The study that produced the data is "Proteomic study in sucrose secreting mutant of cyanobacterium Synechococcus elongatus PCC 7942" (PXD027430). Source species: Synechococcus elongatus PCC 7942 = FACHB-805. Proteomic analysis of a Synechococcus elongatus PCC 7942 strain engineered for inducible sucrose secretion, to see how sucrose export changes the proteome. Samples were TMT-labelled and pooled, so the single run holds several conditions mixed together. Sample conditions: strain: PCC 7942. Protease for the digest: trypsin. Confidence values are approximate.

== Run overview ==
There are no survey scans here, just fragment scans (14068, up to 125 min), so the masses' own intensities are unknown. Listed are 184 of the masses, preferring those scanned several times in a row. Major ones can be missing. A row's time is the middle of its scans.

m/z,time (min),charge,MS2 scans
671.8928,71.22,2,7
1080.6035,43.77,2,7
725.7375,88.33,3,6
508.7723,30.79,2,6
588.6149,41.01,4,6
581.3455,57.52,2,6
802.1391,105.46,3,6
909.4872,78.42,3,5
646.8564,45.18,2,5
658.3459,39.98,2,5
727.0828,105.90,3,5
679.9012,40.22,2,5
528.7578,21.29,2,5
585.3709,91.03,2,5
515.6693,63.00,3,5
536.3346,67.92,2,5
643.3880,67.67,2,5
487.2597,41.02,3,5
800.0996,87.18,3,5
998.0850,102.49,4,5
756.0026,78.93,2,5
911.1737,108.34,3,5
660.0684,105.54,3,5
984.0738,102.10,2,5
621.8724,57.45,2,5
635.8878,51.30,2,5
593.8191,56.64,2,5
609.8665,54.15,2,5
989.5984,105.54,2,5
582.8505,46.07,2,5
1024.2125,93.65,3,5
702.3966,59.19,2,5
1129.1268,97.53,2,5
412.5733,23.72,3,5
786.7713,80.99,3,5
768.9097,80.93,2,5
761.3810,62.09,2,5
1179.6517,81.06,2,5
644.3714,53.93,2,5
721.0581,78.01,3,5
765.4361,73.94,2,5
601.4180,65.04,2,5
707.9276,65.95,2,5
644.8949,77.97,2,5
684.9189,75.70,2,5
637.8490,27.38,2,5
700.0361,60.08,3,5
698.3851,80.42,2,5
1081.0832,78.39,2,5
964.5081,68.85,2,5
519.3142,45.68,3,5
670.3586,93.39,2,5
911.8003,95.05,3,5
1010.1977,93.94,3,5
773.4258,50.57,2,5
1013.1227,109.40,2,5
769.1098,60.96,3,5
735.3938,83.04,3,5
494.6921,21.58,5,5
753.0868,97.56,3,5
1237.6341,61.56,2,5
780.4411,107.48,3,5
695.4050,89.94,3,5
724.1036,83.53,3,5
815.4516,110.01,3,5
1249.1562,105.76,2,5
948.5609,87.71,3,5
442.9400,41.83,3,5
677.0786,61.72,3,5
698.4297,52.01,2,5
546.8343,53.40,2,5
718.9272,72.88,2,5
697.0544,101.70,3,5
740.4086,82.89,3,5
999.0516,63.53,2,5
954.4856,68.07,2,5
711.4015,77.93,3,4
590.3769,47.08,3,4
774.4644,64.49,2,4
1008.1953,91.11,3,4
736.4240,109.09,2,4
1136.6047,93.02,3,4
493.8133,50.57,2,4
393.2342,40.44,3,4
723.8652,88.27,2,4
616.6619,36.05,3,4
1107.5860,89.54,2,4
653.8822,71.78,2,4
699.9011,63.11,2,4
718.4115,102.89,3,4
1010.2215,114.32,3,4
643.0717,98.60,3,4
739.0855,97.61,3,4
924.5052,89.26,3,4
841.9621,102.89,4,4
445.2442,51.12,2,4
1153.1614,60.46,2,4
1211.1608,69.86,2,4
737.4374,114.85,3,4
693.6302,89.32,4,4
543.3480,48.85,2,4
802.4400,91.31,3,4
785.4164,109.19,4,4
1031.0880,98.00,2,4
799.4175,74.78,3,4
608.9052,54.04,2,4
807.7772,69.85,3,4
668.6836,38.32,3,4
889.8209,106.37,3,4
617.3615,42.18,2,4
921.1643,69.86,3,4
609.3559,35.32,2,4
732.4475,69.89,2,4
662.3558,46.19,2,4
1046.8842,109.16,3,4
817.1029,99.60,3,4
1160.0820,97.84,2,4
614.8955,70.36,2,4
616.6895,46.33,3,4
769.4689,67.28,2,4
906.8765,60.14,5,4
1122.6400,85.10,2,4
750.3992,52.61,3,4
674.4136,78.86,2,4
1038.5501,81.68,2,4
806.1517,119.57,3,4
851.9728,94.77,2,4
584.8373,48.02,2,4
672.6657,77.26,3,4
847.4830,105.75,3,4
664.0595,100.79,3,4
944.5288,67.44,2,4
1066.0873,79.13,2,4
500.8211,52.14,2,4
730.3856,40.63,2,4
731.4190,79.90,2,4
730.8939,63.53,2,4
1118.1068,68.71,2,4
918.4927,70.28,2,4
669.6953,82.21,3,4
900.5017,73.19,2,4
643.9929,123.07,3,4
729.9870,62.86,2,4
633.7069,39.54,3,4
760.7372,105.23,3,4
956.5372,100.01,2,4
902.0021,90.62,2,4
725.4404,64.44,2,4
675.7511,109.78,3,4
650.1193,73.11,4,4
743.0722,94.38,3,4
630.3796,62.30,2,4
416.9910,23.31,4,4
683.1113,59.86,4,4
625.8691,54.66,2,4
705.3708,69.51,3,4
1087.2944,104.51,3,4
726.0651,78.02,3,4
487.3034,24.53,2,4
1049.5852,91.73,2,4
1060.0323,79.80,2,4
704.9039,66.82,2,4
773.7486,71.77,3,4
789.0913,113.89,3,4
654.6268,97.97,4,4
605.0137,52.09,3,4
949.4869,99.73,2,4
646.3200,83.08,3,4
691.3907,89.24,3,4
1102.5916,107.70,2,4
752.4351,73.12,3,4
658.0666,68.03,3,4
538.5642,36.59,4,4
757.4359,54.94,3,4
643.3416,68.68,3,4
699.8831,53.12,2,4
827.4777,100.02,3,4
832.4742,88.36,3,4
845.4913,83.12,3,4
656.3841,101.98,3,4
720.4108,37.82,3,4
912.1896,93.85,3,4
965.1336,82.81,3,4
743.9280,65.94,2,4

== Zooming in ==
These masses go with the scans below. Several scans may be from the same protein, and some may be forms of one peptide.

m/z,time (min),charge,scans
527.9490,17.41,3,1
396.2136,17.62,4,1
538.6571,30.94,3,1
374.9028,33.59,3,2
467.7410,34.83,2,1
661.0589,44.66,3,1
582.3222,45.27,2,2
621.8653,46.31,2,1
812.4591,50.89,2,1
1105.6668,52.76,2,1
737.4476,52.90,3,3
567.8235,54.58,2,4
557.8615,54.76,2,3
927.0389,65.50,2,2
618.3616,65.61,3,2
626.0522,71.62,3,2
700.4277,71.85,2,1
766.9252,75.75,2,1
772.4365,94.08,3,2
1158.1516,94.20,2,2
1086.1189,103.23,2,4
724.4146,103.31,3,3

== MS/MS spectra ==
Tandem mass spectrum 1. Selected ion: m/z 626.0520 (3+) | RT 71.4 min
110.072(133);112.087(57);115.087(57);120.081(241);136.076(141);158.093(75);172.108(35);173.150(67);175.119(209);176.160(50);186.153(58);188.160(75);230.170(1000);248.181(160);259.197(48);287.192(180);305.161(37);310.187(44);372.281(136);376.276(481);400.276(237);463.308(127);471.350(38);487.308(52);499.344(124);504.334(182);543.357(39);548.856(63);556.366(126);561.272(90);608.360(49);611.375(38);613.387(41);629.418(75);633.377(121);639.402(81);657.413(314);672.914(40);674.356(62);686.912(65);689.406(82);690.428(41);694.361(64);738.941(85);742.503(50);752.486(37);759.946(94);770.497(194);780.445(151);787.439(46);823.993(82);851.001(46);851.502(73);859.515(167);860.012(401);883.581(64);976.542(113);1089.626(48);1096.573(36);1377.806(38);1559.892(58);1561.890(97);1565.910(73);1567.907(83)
Annotated peaks:
376.276 y1
504.334 y2
633.377 y3
780.445 y4
1377.806 y10
689.406 y10++
738.941 y11++
287.192 b1
400.276 b2
499.344 b3
556.366 b4
657.413 b5
770.497 b6
883.581 b7
548.856 b9++
686.912 b11++
487.308 y2-NH3
976.542 y6-NH3
1089.626 y7-NH3
639.402 b5-H2O
752.486 b6-H2O
613.387 b10-H2O++
259.197 a1
372.281 a2
471.350 a3
629.418 a5
742.503 a6
112.087 immonium R-NH3
120.081 immonium F
230.170 intact tag
What it could be:
#1 [+229.1629]-GLVGTIIGRFEQK[+229.1629] (near certain, 99%)
Protein: Nucleoside diphosphate kinase (ndk, P50590)

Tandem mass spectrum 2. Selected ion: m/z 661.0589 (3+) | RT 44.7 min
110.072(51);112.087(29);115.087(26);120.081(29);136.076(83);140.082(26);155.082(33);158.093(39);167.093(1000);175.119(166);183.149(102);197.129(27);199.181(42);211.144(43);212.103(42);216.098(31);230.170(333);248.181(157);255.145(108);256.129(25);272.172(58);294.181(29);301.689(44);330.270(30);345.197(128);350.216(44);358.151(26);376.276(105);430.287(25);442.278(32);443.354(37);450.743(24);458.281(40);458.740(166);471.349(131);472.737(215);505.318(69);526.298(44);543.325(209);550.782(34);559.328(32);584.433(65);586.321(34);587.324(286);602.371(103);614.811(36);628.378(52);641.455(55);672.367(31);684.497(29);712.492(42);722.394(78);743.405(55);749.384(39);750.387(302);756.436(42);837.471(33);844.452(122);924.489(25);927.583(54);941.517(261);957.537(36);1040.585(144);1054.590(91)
Annotated peaks:
175.119 y1
543.325 y5
672.367 y6
743.405 y7
844.452 y8
957.537 y9
1054.590 y10
471.349 b2
584.433 b3
641.455 b4
712.492 b5
927.583 b7
158.093 y1-NH3
526.298 y5-NH3
330.270 a1
443.354 a2
684.497 a5
256.129 internal PGT
112.087 immonium R-NH3
230.170 intact tag
What it could be:
#1 K[+229.1629]LIGATNPLTAEPGTIR (very likely, 90%)
#2 [+229.1629]-KLIGATNPLTAEPGTIR (long shot, 10%)
Protein: Nucleoside diphosphate kinase (ndk, P50590)

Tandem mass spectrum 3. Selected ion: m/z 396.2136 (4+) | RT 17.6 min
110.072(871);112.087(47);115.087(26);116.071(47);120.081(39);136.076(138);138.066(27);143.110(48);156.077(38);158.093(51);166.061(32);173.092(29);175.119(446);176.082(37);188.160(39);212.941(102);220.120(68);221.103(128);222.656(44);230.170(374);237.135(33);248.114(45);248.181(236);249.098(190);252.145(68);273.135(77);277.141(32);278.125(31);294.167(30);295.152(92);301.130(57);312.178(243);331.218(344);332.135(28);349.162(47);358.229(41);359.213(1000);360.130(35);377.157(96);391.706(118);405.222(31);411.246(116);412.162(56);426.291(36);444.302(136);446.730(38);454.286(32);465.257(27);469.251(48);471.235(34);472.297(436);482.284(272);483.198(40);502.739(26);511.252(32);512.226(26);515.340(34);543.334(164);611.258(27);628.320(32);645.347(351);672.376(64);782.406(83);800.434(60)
Annotated peaks:
175.119 y1
312.178 y2
411.246 y3
482.284 y4
645.347 y5
782.406 y6
391.706 y6++
359.213 b1
472.297 b2
543.334 b3
672.376 b4
800.434 b5
469.251 b6++
158.093 y1-NH3
294.167 y2-H2O
295.152 y2-NH3
465.257 y4-NH3
628.320 y5-NH3
511.252 y8-H2O++
454.286 b2-H2O
331.218 a1
444.302 a2
515.340 a3
237.135 internal VH
273.135 internal HY-CO
301.130 internal HY
471.235 internal HYAV
110.072 immonium H
112.087 immonium R-NH3
136.076 immonium Y
230.170 intact tag
What it could be:
#1 [+229.1629]-ELAEQHYAVHR (near certain, 99%)
Protein: Nucleoside diphosphate kinase (ndk, P50590)

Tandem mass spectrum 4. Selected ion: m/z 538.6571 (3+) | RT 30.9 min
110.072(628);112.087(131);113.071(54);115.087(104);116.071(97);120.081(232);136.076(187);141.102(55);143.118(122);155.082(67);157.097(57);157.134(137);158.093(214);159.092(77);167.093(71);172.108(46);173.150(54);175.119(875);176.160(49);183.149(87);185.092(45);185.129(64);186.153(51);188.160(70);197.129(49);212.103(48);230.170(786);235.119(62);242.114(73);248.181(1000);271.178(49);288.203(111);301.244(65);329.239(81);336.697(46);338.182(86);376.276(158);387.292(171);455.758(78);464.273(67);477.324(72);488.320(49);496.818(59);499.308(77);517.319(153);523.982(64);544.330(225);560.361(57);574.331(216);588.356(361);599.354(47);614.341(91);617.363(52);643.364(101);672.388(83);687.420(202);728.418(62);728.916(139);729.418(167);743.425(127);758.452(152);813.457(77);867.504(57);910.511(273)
Annotated peaks:
175.119 y1
488.320 y4
617.363 y5
464.273 y8++
643.364 y12++
329.239 b1
517.319 b3
588.356 b4
687.420 b5
499.308 b8++
158.093 y1-NH3
599.354 y5-H2O
813.457 y7-NH3
910.511 y8-NH3
455.758 y8-NH3++
301.244 a1
560.361 a4
112.087 immonium R-NH3
230.170 intact tag
What it could be:
#1 [+229.1629]-VSTAVPGREVITR (very likely, 95%)
Protein: Type IV pilus assembly protein PilM (Synpcc7942_2453, Q31KD6)

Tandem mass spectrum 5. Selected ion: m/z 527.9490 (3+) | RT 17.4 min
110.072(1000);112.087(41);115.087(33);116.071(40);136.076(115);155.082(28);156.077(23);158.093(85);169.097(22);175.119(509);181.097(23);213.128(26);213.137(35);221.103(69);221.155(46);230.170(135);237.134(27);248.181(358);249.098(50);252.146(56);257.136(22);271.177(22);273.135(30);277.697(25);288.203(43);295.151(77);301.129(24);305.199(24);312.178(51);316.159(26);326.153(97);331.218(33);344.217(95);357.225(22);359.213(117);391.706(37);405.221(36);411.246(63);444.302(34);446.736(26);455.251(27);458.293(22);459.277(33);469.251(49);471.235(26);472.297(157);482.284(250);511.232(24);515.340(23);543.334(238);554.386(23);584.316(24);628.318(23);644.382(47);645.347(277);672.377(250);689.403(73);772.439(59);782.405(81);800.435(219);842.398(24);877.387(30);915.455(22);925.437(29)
Same neutral mass as scan 3, at another charge and at about the same time. Recurring here: that scan's b6++, y1, y2, y3, y4, y5, y6 and y6++.
Annotated peaks:
175.119 y1
312.178 y2
411.246 y3
482.284 y4
645.347 y5
782.405 y6
391.706 y6++
359.213 b1
472.297 b2
543.334 b3
672.377 b4
800.435 b5
469.251 b6++
158.093 y1-NH3
295.151 y2-NH3
628.318 y5-NH3
331.218 a1
444.302 a2
515.340 a3
644.382 a4
772.439 a5
237.134 internal VH
273.135 internal HY-CO
301.129 internal HY
471.235 internal HYAV
110.072 immonium H
112.087 immonium R-NH3
136.076 immonium Y
230.170 intact tag
What it could be:
#1 [+229.1629]-ELAEQHYAVHR (near certain, 99%)
Protein: Nucleoside diphosphate kinase (ndk, P50590)

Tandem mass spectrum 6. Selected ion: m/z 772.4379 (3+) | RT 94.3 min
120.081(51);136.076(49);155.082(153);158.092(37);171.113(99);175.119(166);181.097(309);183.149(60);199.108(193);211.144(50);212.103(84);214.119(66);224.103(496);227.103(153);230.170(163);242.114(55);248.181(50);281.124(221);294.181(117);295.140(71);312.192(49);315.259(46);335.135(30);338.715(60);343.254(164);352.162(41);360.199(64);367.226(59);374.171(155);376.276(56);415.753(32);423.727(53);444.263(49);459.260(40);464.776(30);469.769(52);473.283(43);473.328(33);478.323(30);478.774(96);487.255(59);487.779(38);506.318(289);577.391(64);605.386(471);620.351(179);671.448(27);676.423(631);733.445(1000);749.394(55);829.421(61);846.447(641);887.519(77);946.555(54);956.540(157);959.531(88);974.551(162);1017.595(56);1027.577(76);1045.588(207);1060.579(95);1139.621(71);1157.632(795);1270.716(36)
Annotated peaks:
175.119 y1
360.199 y3
473.283 y4
620.351 y5
749.394 y6
846.447 y7
423.727 y7++
959.531 y8
1060.579 y9
1157.632 y10
1270.716 y11
343.254 b1
506.318 b2
605.386 b3
676.423 b4
733.445 b5
887.519 b7
974.551 b8
1045.588 b9
158.092 y1-NH3
829.421 y7-NH3
1139.621 y10-H2O
956.540 b8-H2O
1027.577 b9-H2O
315.259 a1
478.323 a2
577.391 a3
946.555 a8
1017.595 a9
155.082 internal GP
171.113 internal VA
181.097 internal PT-H2O
183.149 internal LP-CO
199.108 internal PT
211.144 internal LP
212.103 internal GPG
224.103 internal PGS-H2O
227.103 internal PE
242.114 internal PGS
294.181 internal LPT-H2O
312.192 internal LPT
374.171 internal PEF
487.255 internal LPEF
120.081 immonium F
136.076 immonium Y
230.170 intact tag
What it could be:
#1 [+229.1629]-LYVAGPGSALPTLPEFLGQR (near certain, 99%)
Protein: Type IV pilus assembly protein PilM (Synpcc7942_2453, Q31KD6)

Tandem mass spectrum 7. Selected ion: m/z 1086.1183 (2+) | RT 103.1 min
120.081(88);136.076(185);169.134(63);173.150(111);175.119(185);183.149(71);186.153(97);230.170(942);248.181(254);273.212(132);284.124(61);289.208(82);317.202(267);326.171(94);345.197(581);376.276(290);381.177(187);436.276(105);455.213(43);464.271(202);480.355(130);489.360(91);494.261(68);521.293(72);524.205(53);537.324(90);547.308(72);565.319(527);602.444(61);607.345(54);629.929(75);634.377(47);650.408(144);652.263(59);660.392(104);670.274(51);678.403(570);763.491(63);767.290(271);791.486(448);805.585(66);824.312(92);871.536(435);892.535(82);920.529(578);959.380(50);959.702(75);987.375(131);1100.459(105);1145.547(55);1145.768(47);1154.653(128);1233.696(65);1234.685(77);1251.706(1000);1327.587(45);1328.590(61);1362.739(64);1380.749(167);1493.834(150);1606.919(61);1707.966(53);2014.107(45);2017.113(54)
Annotated peaks:
175.119 y1
871.536 y8
1154.653 y11
1251.706 y12
1380.749 y13
1493.834 y14
1606.919 y15
1707.966 y16
317.202 b1
464.271 b2
565.319 b3
678.403 b4
791.486 b5
920.529 b6
1233.696 y12-H2O
1234.685 y12-NH3
1362.739 y13-H2O
547.308 b3-H2O
660.392 b4-H2O
289.208 a1
436.276 a2
537.324 a3
650.408 a4
763.491 a5
892.535 a6
284.124 internal PAD
381.177 internal PPAD
494.261 internal PPADL
607.345 internal PPADLL
120.081 immonium F
230.170 intact tag
What it could be:
#1 [+229.1629]-SFTLLEPPADLLSQALAR (near certain, 99%)
Protein: Type IV pilus assembly protein PilM (Synpcc7942_2453, Q31KD6)

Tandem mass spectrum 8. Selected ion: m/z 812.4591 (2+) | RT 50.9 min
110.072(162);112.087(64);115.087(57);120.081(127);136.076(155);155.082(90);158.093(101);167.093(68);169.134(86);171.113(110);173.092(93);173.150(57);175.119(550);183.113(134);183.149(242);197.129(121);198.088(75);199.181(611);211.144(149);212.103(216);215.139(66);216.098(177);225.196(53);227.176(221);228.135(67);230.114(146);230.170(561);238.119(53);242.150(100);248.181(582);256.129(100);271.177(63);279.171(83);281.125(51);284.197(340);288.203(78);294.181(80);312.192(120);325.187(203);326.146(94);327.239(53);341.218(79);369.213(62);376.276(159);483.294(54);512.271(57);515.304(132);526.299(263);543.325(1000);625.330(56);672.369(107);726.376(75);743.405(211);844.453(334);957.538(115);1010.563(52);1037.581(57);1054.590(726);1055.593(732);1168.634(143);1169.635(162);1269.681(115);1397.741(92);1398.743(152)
Against scan 2, this peptide measures about 357.25 Da lighter. Shared peaks include scan 2's y1, y5, y6, y7, y8, y9 and y10. Shifted by that mass: scan 2's b3 to 227.176 (b2 here), b4 to 284.197 (b3 here).
Annotated peaks:
175.119 y1
288.203 y2
543.325 y5
672.369 y6
743.405 y7
844.453 y8
957.538 y9
1054.590 y10
1168.634 y11
1269.681 y12
1397.741 y14
227.176 b2
284.197 b3
158.093 y1-NH3
271.177 y2-NH3
526.299 y5-NH3
726.376 y7-NH3
199.181 a2
155.082 internal PG
171.113 internal IG
173.092 internal AT
183.149 internal PL-CO
197.129 internal LT-H2O
198.088 internal TN-H2O
211.144 internal PL
212.103 internal NP
215.139 internal LT
216.098 internal TN
230.114 internal GAT
238.119 internal PGT-H2O
242.150 internal IGA
256.129 internal PGT
294.181 internal PLT-H2O
312.192 internal PLT
325.187 internal NPL
369.213 internal PGTI
512.271 internal PLTAE
112.087 immonium R-NH3
1055.593 y10 iso1
1169.635 y11 iso1
1398.743 y14 iso1
What it could be:
#1 LIGATNPLTAEPGTIR (near certain, 99%)
Protein: Nucleoside diphosphate kinase (ndk, P50590)

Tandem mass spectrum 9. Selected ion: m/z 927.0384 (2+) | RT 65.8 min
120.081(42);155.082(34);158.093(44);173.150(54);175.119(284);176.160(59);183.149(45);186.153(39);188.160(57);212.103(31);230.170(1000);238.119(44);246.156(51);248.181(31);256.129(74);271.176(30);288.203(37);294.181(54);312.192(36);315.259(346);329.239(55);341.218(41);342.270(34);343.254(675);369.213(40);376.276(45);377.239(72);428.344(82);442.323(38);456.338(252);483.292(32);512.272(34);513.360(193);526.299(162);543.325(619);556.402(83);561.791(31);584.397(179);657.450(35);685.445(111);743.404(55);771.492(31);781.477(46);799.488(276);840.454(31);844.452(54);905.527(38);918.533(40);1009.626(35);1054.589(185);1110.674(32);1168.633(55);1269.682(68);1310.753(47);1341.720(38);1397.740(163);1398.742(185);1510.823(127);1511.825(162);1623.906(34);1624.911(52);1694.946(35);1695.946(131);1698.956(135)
Compared with scan 8, the neutral mass is about 229.16 Da heavier. Recurring here: that scan's y2, y5, y7, y8, y10, y11, y12 and y14. Shifted by that mass: scan 8's b2 to 456.338, b3 to 513.360.
Annotated peaks:
175.119 y1
288.203 y2
543.325 y5
743.404 y7
844.452 y8
1054.589 y10
1168.633 y11
1269.682 y12
1397.740 y14
1510.823 y15
343.254 b1
456.338 b2
513.360 b3
584.397 b4
685.445 b5
799.488 b6
1009.626 b8
1110.674 b9
1310.753 b11
158.093 y1-NH3
271.176 y2-NH3
526.299 y5-NH3
781.477 b6-H2O
315.259 a1
428.344 a2
556.402 a4
657.450 a5
771.492 a6
918.533 p-NH3++
155.082 internal PG
212.103 internal NP
238.119 internal PGT-H2O
256.129 internal PGT
294.181 internal PLT-H2O
312.192 internal PLT
369.213 internal PGTI
512.272 internal PLTAE
230.170 intact tag
1398.742 y14 iso1
1511.825 y15 iso1
What it could be:
#1 [+229.1629]-LIGATNPLTAEPGTIR (near certain, 99%)
Protein: Nucleoside diphosphate kinase (ndk, P50590)

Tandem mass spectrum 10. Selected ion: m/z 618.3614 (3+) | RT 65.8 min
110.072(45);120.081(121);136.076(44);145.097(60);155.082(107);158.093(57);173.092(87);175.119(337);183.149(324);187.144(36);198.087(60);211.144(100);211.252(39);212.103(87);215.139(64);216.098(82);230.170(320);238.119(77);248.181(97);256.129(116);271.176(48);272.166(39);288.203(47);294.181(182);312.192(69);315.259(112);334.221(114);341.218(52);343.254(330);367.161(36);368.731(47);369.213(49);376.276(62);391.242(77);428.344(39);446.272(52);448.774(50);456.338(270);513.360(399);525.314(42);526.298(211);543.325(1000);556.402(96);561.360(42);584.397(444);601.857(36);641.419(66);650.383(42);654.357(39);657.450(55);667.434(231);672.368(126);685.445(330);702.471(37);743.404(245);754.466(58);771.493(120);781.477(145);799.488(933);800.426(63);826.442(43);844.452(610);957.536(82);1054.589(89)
Same neutral mass as scan 9, in a different charge state and at about the same time. The peaks in common include scan 9's b5, b6, y1, y2, y5, y7, y8 and y10.
Annotated peaks:
175.119 y1
288.203 y2
446.272 y4
543.325 y5
272.166 y5++
672.368 y6
743.404 y7
844.452 y8
957.536 y9
1054.589 y10
343.254 b1
456.338 b2
513.360 b3
584.397 b4
685.445 b5
799.488 b6
158.093 y1-NH3
271.176 y2-NH3
525.314 y5-H2O
526.298 y5-NH3
654.357 y6-H2O
826.442 y8-H2O
667.434 b5-H2O
781.477 b6-H2O
315.259 a1
428.344 a2
556.402 a4
657.450 a5
771.493 a6
145.097 internal AT-CO
155.082 internal PG
173.092 internal AT
183.149 internal PL-CO
187.144 internal LT-CO
198.087 internal TN-H2O
211.144 internal PL
212.103 internal NP
215.139 internal LT
216.098 internal TN
238.119 internal PGT-H2O
256.129 internal PGT
294.181 internal PLT-H2O
312.192 internal PLT
369.213 internal PGTI
230.170 intact tag
What it could be:
#1 [+229.1629]-LIGATNPLTAEPGTIR (near certain, 99%)
Protein: Nucleoside diphosphate kinase (ndk, P50590)

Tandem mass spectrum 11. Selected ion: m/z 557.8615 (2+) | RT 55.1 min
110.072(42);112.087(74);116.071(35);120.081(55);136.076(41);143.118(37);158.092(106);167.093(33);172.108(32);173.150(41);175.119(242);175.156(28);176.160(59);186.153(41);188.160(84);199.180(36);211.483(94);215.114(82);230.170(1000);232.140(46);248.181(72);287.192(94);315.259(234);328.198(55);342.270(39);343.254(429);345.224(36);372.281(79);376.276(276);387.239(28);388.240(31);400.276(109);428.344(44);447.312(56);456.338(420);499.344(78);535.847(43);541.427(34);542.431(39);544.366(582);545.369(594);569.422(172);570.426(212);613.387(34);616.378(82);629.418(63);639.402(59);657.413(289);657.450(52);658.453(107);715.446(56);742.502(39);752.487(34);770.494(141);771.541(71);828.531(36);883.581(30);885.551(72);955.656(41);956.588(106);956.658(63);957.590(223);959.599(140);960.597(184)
Against scan 1, the neutral mass is about 761.43 Da lighter. Shared peaks include scan 1's b1, b2, b3, b5, b6 and b7. Moved by the same mass: scan 1's y10 to 616.378 (y6 here).
Annotated peaks:
175.119 y1
232.140 y2
345.224 y3
616.378 y6
715.446 y7
828.531 y8
287.192 b1
400.276 b2
499.344 b3
657.413 b5
770.494 b6
883.581 b7
158.092 y1-NH3
215.114 y2-NH3
328.198 y3-NH3
639.402 b5-H2O
752.487 b6-H2O
372.281 a2
629.418 a5
742.502 a6
112.087 immonium R-NH3
230.170 intact tag
What it could be:
#1 [+229.1629]-GLVGTIIGR (near certain, 99%)
Protein: Nucleoside diphosphate kinase (ndk, P50590)

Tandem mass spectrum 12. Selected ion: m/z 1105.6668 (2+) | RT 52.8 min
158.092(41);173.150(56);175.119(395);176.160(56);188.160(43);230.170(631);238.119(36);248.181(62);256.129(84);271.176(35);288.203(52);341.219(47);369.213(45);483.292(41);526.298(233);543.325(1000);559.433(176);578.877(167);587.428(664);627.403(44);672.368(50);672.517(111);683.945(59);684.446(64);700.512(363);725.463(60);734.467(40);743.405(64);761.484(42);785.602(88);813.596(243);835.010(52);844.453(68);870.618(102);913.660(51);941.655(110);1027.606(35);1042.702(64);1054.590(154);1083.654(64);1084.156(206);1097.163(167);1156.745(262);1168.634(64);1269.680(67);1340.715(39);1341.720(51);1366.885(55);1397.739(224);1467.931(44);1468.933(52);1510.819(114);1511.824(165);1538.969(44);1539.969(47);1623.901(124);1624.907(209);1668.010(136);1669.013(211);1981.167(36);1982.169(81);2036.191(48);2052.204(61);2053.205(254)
Against scan 2, this peptide measures about 229.16 Da heavier. Recurring here: scan 2's y1, y5, y6, y7, y8 and y10. Moved by the same mass: scan 2's b2 to 700.512, b3 to 813.596, b4 to 870.618, b5 to 941.655, b7 to 1156.745.
Annotated peaks:
175.119 y1
288.203 y2
543.325 y5
672.368 y6
743.405 y7
844.453 y8
1054.590 y10
1168.634 y11
1269.680 y12
1340.715 y13
1397.739 y14
1510.819 y15
1623.901 y16
587.428 b1
700.512 b2
813.596 b3
870.618 b4
941.655 b5
1042.702 b6
1156.745 b7
627.403 b8++
1366.885 b9
683.945 b9++
1467.931 b10
734.467 b10++
1538.969 b11
1668.010 b12
158.092 y1-NH3
271.176 y2-NH3
526.298 y5-NH3
725.463 b10-H2O++
559.433 a1
672.517 a2
785.602 a3
913.660 a5
1097.163 p-NH3++
238.119 internal PGT-H2O
256.129 internal PGT
369.213 internal PGTI
230.170 intact tag
684.446 b9++ iso1
1341.720 y13 iso1
1468.933 b10 iso1
1511.824 y15 iso1
1539.969 b11 iso1
1624.907 y16 iso1
1669.013 b12 iso1
What it could be:
#1 [+229.1629]-K[+229.1629]LIGATNPLTAEPGTIR (near certain, 99%)
Protein: Nucleoside diphosphate kinase (ndk, P50590)

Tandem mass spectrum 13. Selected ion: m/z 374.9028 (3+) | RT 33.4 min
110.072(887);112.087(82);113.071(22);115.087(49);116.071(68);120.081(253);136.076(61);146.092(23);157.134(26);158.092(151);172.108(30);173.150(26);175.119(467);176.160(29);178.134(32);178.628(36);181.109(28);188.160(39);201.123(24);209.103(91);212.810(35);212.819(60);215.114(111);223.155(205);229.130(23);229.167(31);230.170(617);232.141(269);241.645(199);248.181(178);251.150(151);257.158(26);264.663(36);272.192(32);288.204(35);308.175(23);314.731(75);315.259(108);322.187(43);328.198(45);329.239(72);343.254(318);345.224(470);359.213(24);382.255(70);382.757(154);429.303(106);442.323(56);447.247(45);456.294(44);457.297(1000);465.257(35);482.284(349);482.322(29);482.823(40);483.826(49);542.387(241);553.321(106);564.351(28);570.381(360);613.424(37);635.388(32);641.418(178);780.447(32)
Annotated peaks:
175.119 y1
232.141 y2
345.224 y3
482.284 y4
241.645 y4++
553.321 y5
780.447 y7
343.254 b1
457.297 b2
570.381 b3
641.418 b4
158.092 y1-NH3
215.114 y2-NH3
328.198 y3-NH3
465.257 y4-NH3
315.259 a1
429.303 a2
542.387 a3
613.424 a4
181.109 internal AH-CO
209.103 internal AH
223.155 internal HI-CO
251.150 internal HI
322.187 internal LAH
110.072 immonium H
112.087 immonium R-NH3
230.170 intact tag
What it could be:
#1 [+229.1629]-INLAHIGR (near certain, 99%)
Protein: Type IV pilus assembly protein PilM (Synpcc7942_2453, Q31KD6)

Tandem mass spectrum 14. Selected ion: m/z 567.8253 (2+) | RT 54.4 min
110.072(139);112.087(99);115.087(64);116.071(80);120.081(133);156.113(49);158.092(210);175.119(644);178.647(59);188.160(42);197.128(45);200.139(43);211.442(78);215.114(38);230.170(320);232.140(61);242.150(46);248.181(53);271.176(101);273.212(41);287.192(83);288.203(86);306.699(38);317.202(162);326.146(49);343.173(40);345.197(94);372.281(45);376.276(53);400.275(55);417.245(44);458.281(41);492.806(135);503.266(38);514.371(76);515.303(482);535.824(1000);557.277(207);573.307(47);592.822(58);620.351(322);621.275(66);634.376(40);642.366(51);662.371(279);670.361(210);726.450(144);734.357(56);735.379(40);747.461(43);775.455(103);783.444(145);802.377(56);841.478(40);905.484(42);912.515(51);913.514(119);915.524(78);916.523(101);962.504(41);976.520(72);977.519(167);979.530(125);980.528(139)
Annotated peaks:
175.119 y1
232.140 y2
620.351 y5
735.379 y6
287.192 b1
400.275 b2
515.303 b3
662.371 b4
775.455 b5
158.092 y1-NH3
215.114 y2-NH3
343.173 y3-NH3
372.281 a2
634.376 a4
747.461 a5
112.087 immonium R-NH3
120.081 immonium F
230.170 intact tag
What it could be:
#1 [+229.1629]-GIDFLQGR (near certain, 99%)
Protein: Type IV pilus assembly protein PilM (Synpcc7942_2453, Q31KD6)

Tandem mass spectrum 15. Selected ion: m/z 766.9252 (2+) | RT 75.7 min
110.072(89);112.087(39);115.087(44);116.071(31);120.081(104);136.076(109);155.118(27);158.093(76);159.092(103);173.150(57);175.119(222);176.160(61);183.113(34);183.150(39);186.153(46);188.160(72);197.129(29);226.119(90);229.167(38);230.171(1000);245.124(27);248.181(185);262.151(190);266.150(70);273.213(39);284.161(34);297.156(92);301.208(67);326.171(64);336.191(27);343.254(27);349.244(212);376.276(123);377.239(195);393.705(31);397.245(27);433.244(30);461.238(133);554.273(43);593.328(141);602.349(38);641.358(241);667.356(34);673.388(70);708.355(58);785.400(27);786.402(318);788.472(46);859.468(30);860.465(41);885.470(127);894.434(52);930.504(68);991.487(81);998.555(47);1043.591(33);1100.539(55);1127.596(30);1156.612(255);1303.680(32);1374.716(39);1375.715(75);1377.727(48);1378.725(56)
Annotated peaks:
175.119 y1
262.151 y2
860.465 y7
1156.612 y10
377.239 b1
602.349 b3
673.388 b4
859.468 b5
930.504 b6
1043.591 b7
158.093 y1-NH3
245.124 y2-NH3
349.244 a1
297.156 internal PQA
554.273 internal PQAWA
667.356 internal PQAWAL
112.087 immonium R-NH3
120.081 immonium F
159.092 immonium W
230.171 intact tag
What it could be:
#1 [+229.1629]-FPQAWALVESR (near certain, 99%)
Protein: VCBS repeat-containing protein (Synpcc7942_0769, Q31Q68)

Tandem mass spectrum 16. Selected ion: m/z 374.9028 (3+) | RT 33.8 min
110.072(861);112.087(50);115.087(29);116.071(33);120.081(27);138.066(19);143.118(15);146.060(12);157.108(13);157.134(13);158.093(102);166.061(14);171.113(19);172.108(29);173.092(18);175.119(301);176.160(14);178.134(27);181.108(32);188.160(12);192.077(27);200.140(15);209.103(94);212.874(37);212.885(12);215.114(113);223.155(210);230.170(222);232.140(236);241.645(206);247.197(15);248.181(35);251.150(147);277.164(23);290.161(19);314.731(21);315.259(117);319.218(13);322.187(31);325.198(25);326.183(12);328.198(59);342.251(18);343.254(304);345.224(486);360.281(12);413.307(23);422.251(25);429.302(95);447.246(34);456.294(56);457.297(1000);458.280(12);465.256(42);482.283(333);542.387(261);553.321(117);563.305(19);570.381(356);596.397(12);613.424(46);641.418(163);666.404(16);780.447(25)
Same precursor as scan 13 and at about the same time. Recurring here: that scan's b4, y1, y2, y3, y4, y4++, y5 and y7.
Annotated peaks:
175.119 y1
232.140 y2
345.224 y3
482.283 y4
241.645 y4++
553.321 y5
277.164 y5++
666.404 y6
780.447 y7
343.254 b1
457.297 b2
570.381 b3
641.418 b4
157.108 y1-H2O
158.093 y1-NH3
215.114 y2-NH3
328.198 y3-NH3
465.256 y4-NH3
315.259 a1
429.302 a2
542.387 a3
613.424 a4
143.118 internal IG-CO
171.113 internal IG
181.108 internal AH-CO
209.103 internal AH
223.155 internal HI-CO
251.150 internal HI
322.187 internal LAH
110.072 immonium H
112.087 immonium R-NH3
230.170 intact tag
What it could be:
#1 [+229.1629]-INLAHIGR (near certain, 99%)
Protein: Type IV pilus assembly protein PilM (Synpcc7942_2453, Q31KD6)

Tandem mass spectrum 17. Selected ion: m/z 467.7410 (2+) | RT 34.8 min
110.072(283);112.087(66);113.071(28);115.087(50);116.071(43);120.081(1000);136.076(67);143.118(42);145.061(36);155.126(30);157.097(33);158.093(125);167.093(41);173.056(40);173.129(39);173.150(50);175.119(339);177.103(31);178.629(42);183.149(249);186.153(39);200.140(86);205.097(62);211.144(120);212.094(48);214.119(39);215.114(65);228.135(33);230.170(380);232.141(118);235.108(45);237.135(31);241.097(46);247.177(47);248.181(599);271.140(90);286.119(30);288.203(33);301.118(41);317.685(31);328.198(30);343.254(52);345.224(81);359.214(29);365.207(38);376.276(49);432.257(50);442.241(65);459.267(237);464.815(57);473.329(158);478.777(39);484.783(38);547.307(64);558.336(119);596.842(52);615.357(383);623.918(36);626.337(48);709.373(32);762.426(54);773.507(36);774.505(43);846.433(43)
Annotated peaks:
175.119 y1
232.141 y2
345.224 y3
459.267 y4
558.336 y5
615.357 y6
762.426 y7
173.056 b2
158.093 y1-NH3
215.114 y2-NH3
328.198 y3-NH3
442.241 y4-NH3
145.061 a2
157.097 internal GV
177.103 internal FG-CO
200.140 internal NI-CO
205.097 internal FG
214.119 internal VN
228.135 internal NI
271.140 internal GVN
112.087 immonium R-NH3
120.081 immonium F
What it could be:
#1 GDFGVNIGR (near certain, 99%)
Protein: Nucleoside diphosphate kinase (ndk, P50590)

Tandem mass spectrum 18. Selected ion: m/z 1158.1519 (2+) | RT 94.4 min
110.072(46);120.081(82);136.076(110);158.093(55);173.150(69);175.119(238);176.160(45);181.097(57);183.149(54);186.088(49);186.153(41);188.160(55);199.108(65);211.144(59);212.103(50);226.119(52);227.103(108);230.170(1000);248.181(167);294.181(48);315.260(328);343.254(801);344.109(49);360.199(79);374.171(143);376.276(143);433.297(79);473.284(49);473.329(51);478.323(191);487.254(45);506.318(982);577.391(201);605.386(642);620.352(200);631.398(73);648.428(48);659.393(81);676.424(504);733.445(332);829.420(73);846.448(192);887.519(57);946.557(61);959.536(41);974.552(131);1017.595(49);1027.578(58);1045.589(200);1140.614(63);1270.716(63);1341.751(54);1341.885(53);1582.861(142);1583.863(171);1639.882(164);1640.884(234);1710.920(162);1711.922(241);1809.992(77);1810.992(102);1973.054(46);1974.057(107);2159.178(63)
The same neutral mass as scan 6, in a different charge state and at about the same time. Shared peaks include scan 6's b9, y1, y3, y4, y5, y7, y8 and y11.
Annotated peaks:
175.119 y1
360.199 y3
473.284 y4
620.352 y5
846.448 y7
959.536 y8
1270.716 y11
1341.751 y12
1582.861 y15
1639.882 y16
1710.920 y17
1809.992 y18
1973.054 y19
343.254 b1
506.318 b2
605.386 b3
676.424 b4
733.445 b5
887.519 b7
974.552 b8
1045.589 b9
158.093 y1-NH3
829.420 y7-NH3
1140.614 y10-NH3
1027.578 b9-H2O
315.260 a1
478.323 a2
577.391 a3
648.428 a4
946.557 a8
1017.595 a9
181.097 internal PT-H2O
183.149 internal LP-CO
186.088 internal GQ
199.108 internal PT
211.144 internal LP
212.103 internal GPG
226.119 internal AGP
227.103 internal PE
374.171 internal PEF
487.254 internal LPEF
120.081 immonium F
136.076 immonium Y
230.170 intact tag
1583.863 y15 iso1
1640.884 y16 iso1
1711.922 y17 iso1
1810.992 y18 iso1
What it could be:
#1 [+229.1629]-LYVAGPGSALPTLPEFLGQR (near certain, 99%)
Protein: Type IV pilus assembly protein PilM (Synpcc7942_2453, Q31KD6)

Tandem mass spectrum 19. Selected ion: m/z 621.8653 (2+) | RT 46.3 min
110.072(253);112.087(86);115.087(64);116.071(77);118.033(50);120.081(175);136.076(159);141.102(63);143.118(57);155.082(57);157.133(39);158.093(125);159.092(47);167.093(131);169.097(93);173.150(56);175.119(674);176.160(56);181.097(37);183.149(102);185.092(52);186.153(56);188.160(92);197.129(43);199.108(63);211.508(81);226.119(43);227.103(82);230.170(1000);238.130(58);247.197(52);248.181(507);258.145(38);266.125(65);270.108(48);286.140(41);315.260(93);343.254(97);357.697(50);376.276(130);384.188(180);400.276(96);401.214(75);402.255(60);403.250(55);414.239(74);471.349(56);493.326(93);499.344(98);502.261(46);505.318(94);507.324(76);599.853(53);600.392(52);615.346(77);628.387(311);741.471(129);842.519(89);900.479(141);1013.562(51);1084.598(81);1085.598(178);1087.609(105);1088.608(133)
Annotated peaks:
175.119 y1
401.214 y3
502.261 y4
615.346 y5
900.479 y8
343.254 b1
400.276 b2
499.344 b3
628.387 b4
741.471 b5
842.519 b6
158.093 y1-NH3
384.188 y3-NH3
315.260 a1
471.349 a3
600.392 a4
286.140 internal GVE
112.087 immonium R-NH3
230.170 intact tag
What it could be:
#1 [+229.1629]-LGVEITPER (near certain, 99%)
Protein: Type IV pilus assembly protein PilM (Synpcc7942_2453, Q31KD6)

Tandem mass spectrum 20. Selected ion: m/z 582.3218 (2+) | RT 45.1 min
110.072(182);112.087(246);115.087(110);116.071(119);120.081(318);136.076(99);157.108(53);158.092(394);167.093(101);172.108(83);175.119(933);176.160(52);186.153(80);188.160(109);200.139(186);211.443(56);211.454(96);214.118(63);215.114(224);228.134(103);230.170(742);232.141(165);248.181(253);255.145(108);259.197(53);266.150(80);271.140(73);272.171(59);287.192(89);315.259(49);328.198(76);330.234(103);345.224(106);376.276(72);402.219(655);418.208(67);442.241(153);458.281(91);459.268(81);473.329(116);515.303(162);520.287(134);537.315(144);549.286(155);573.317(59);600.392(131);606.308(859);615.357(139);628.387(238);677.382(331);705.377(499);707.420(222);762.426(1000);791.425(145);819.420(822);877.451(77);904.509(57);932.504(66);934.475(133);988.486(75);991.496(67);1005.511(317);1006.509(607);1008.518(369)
Relative to scan 17, the neutral mass is about 229.16 Da heavier. Recurring here: that scan's y1, y2, y3, y4, y6 and y7. Shifted by that mass: scan 17's b2 to 402.219.
Annotated peaks:
175.119 y1
232.141 y2
345.224 y3
459.268 y4
615.357 y6
762.426 y7
877.451 y8
287.192 b1
402.219 b2
549.286 b3
606.308 b4
705.377 b5
819.420 b6
932.504 b7
157.108 y1-H2O
158.092 y1-NH3
215.114 y2-NH3
328.198 y3-NH3
442.241 y4-NH3
259.197 a1
677.382 a5
791.425 a6
904.509 a7
573.317 p-H2O++
200.139 internal NI-CO
214.118 internal VN
228.134 internal NI
271.140 internal GVN
418.208 internal FGVN
112.087 immonium R-NH3
120.081 immonium F
230.170 intact tag
What it could be:
#1 [+229.1629]-GDFGVNIGR (near certain, 99%)
Protein: Nucleoside diphosphate kinase (ndk, P50590)
Likely interfering peptide: [+229.1629]-LDGIPPAPR (2+), giving y2 272.171, b2 458.281, b3 515.303, y5 537.315, b4 628.387, y7 707.420

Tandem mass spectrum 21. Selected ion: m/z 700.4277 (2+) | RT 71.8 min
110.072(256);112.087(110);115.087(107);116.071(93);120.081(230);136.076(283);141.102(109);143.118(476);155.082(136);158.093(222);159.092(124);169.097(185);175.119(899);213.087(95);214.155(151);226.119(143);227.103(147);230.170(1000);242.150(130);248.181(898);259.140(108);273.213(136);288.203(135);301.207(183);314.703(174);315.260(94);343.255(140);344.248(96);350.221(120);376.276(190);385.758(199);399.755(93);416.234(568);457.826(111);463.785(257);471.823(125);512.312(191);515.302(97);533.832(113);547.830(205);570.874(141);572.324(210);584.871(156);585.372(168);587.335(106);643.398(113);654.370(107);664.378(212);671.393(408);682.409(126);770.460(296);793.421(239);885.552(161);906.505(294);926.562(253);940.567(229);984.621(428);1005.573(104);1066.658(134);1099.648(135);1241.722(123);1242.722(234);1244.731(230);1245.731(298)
Annotated peaks:
175.119 y1
885.552 y9
984.621 y10
1099.648 y11
301.207 b1
416.234 b2
515.302 b3
572.324 b4
671.393 b5
770.460 b6
940.567 b8
158.093 y1-NH3
259.140 y2-NH3
273.213 a1
643.398 a5
242.150 internal GLA
112.087 immonium R-NH3
230.170 intact tag
What it could be:
#1 [+229.1629]-ADVGVVLGLATR (near certain, 99%)
Protein: Type IV pilus assembly protein PilM (Synpcc7942_2453, Q31KD6)
Likely interfering peptide: [+229.1629]-RIEAVAGPAVLEYLNVR (3+), giving y5 664.378, y6 793.421, y7 906.505, b7 926.562, y8 1005.573

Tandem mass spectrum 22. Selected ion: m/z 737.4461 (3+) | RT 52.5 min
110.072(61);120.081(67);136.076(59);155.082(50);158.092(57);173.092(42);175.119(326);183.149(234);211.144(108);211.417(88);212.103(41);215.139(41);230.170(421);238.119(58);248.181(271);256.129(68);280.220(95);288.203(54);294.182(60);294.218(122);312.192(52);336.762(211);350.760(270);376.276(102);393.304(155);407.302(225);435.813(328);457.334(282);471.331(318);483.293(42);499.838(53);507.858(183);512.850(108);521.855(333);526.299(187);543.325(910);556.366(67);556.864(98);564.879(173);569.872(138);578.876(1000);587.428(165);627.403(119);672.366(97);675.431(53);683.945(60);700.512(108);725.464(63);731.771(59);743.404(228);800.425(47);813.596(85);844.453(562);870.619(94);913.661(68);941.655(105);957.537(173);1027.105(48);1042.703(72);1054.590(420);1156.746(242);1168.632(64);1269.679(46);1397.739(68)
Same neutral mass as scan 12, in a different charge state and at about the same time. Shared peaks include scan 12's y5, y6, y7, y8, y10, y11, y12 and y14.
Annotated peaks:
175.119 y1
288.203 y2
543.325 y5
672.366 y6
743.404 y7
844.453 y8
957.537 y9
1054.590 y10
1168.632 y11
1269.679 y12
1397.739 y14
587.428 b1
294.218 b1++
700.512 b2
350.760 b2++
813.596 b3
407.302 b3++
870.619 b4
435.813 b4++
941.655 b5
471.331 b5++
1042.703 b6
521.855 b6++
1156.746 b7
578.876 b7++
627.403 b8++
683.945 b9++
158.092 y1-NH3
526.299 y5-NH3
512.850 b6-H2O++
569.872 b7-H2O++
675.431 b9-NH3++
725.464 b10-H2O++
913.661 a5
731.771 p-NH3+++
155.082 internal PG
173.092 internal AT
183.149 internal PL-CO
211.144 internal PL
212.103 internal NP
215.139 internal LT
238.119 internal PGT-H2O
256.129 internal PGT
294.182 internal PLT-H2O
312.192 internal PLT
230.170 intact tag
What it could be:
#1 [+229.1629]-K[+229.1629]LIGATNPLTAEPGTIR (near certain, 99%)
Protein: Nucleoside diphosphate kinase (ndk, P50590)

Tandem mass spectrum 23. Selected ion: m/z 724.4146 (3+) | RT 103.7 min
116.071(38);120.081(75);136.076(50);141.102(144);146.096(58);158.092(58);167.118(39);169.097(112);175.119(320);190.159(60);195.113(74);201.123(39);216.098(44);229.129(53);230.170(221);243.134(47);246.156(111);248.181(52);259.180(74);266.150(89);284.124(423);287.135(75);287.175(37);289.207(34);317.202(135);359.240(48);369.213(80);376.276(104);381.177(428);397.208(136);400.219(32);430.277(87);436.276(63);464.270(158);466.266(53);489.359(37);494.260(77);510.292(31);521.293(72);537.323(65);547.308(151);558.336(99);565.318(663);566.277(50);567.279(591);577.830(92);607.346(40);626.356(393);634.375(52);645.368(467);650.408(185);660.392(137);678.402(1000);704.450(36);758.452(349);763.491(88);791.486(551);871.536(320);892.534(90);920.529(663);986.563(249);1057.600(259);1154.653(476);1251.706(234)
The same neutral mass as scan 7, at another charge. Recurring here: that scan's b3, b4, b5, b6, y1, y8, y11 and y12.
Annotated peaks:
175.119 y1
246.156 y2
359.240 y3
430.277 y4
558.336 y5
645.368 y6
758.452 y7
871.536 y8
436.276 y8++
986.563 y9
1057.600 y10
1154.653 y11
577.830 y11++
1251.706 y12
626.356 y12++
317.202 b1
464.270 b2
565.318 b3
678.402 b4
791.486 b5
920.529 b6
158.092 y1-NH3
229.129 y2-NH3
547.308 b3-H2O
660.392 b4-H2O
289.207 a1
537.323 a3
650.408 a4
763.491 a5
892.534 a6
141.102 internal PA-CO
167.118 internal PP-CO
169.097 internal PA
195.113 internal PP
201.123 internal LS
216.098 internal SQ
243.134 internal LE
266.150 internal PPA
284.124 internal PAD
287.135 internal SQA
381.177 internal PPAD
397.208 internal PADL
400.219 internal LSQA
494.260 internal PPADL
510.292 internal PADLL
607.346 internal PPADLL
120.081 immonium F
230.170 intact tag
What it could be:
#1 [+229.1629]-SFTLLEPPADLLSQALAR (near certain, 99%)
Protein: Type IV pilus assembly protein PilM (Synpcc7942_2453, Q31KD6)

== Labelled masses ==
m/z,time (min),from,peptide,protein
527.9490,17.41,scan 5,[+229.1629]-ELAEQHYAVHR,ndk
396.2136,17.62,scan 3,[+229.1629]-ELAEQHYAVHR,ndk
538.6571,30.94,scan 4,[+229.1629]-VSTAVPGREVITR,Type IV pilus assembly protein PilM (Q31KD6)
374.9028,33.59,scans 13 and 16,[+229.1629]-INLAHIGR,Type IV pilus assembly protein PilM (Q31KD6)
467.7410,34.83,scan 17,GDFGVNIGR,ndk
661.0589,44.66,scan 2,K[+229.1629]LIGATNPLTAEPGTIR (site uncertain),ndk
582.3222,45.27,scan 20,[+229.1629]-GDFGVNIGR,ndk
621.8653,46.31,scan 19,[+229.1629]-LGVEITPER,Type IV pilus assembly protein PilM (Q31KD6)
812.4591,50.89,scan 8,LIGATNPLTAEPGTIR,ndk
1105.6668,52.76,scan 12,[+229.1629]-K[+229.1629]LIGATNPLTAEPGTIR,ndk
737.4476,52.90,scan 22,[+229.1629]-K[+229.1629]LIGATNPLTAEPGTIR,ndk
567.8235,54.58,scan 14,[+229.1629]-GIDFLQGR,Type IV pilus assembly protein PilM (Q31KD6)
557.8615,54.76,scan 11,[+229.1629]-GLVGTIIGR,ndk
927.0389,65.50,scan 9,[+229.1629]-LIGATNPLTAEPGTIR,ndk
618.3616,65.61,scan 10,[+229.1629]-LIGATNPLTAEPGTIR,ndk
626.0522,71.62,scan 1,[+229.1629]-GLVGTIIGRFEQK[+229.1629],ndk
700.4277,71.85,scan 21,[+229.1629]-ADVGVVLGLATR,Type IV pilus assembly protein PilM (Q31KD6)
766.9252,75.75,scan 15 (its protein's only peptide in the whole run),[+229.1629]-FPQAWALVESR,VCBS repeat-containing protein (Q31Q68) (rests on one peptide)
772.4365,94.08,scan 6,[+229.1629]-LYVAGPGSALPTLPEFLGQR,Type IV pilus assembly protein PilM (Q31KD6)
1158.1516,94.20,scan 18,[+229.1629]-LYVAGPGSALPTLPEFLGQR,Type IV pilus assembly protein PilM (Q31KD6)
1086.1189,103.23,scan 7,[+229.1629]-SFTLLEPPADLLSQALAR,Type IV pilus assembly protein PilM (Q31KD6)
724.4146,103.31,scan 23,[+229.1629]-SFTLLEPPADLLSQALAR,Type IV pilus assembly protein PilM (Q31KD6)

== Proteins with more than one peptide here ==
- Scans 1, 2, 3, 5, 8, 9, 10, 11, 12, 17, 20 and 22: 6 peptides of Nucleoside diphosphate kinase (ndk, P50590). These scans cover residues 16-28, 43-53 and 86-111 of its 149 residues.
- Scans 4, 6, 7, 13, 14, 16, 18, 19, 21 and 23: 7 peptides of Type IV pilus assembly protein PilM (Synpcc7942_2453, Q31KD6). These scans cover residues 16-32, 81-93, 246-271, 299-318 and 346-357 of its 359 residues.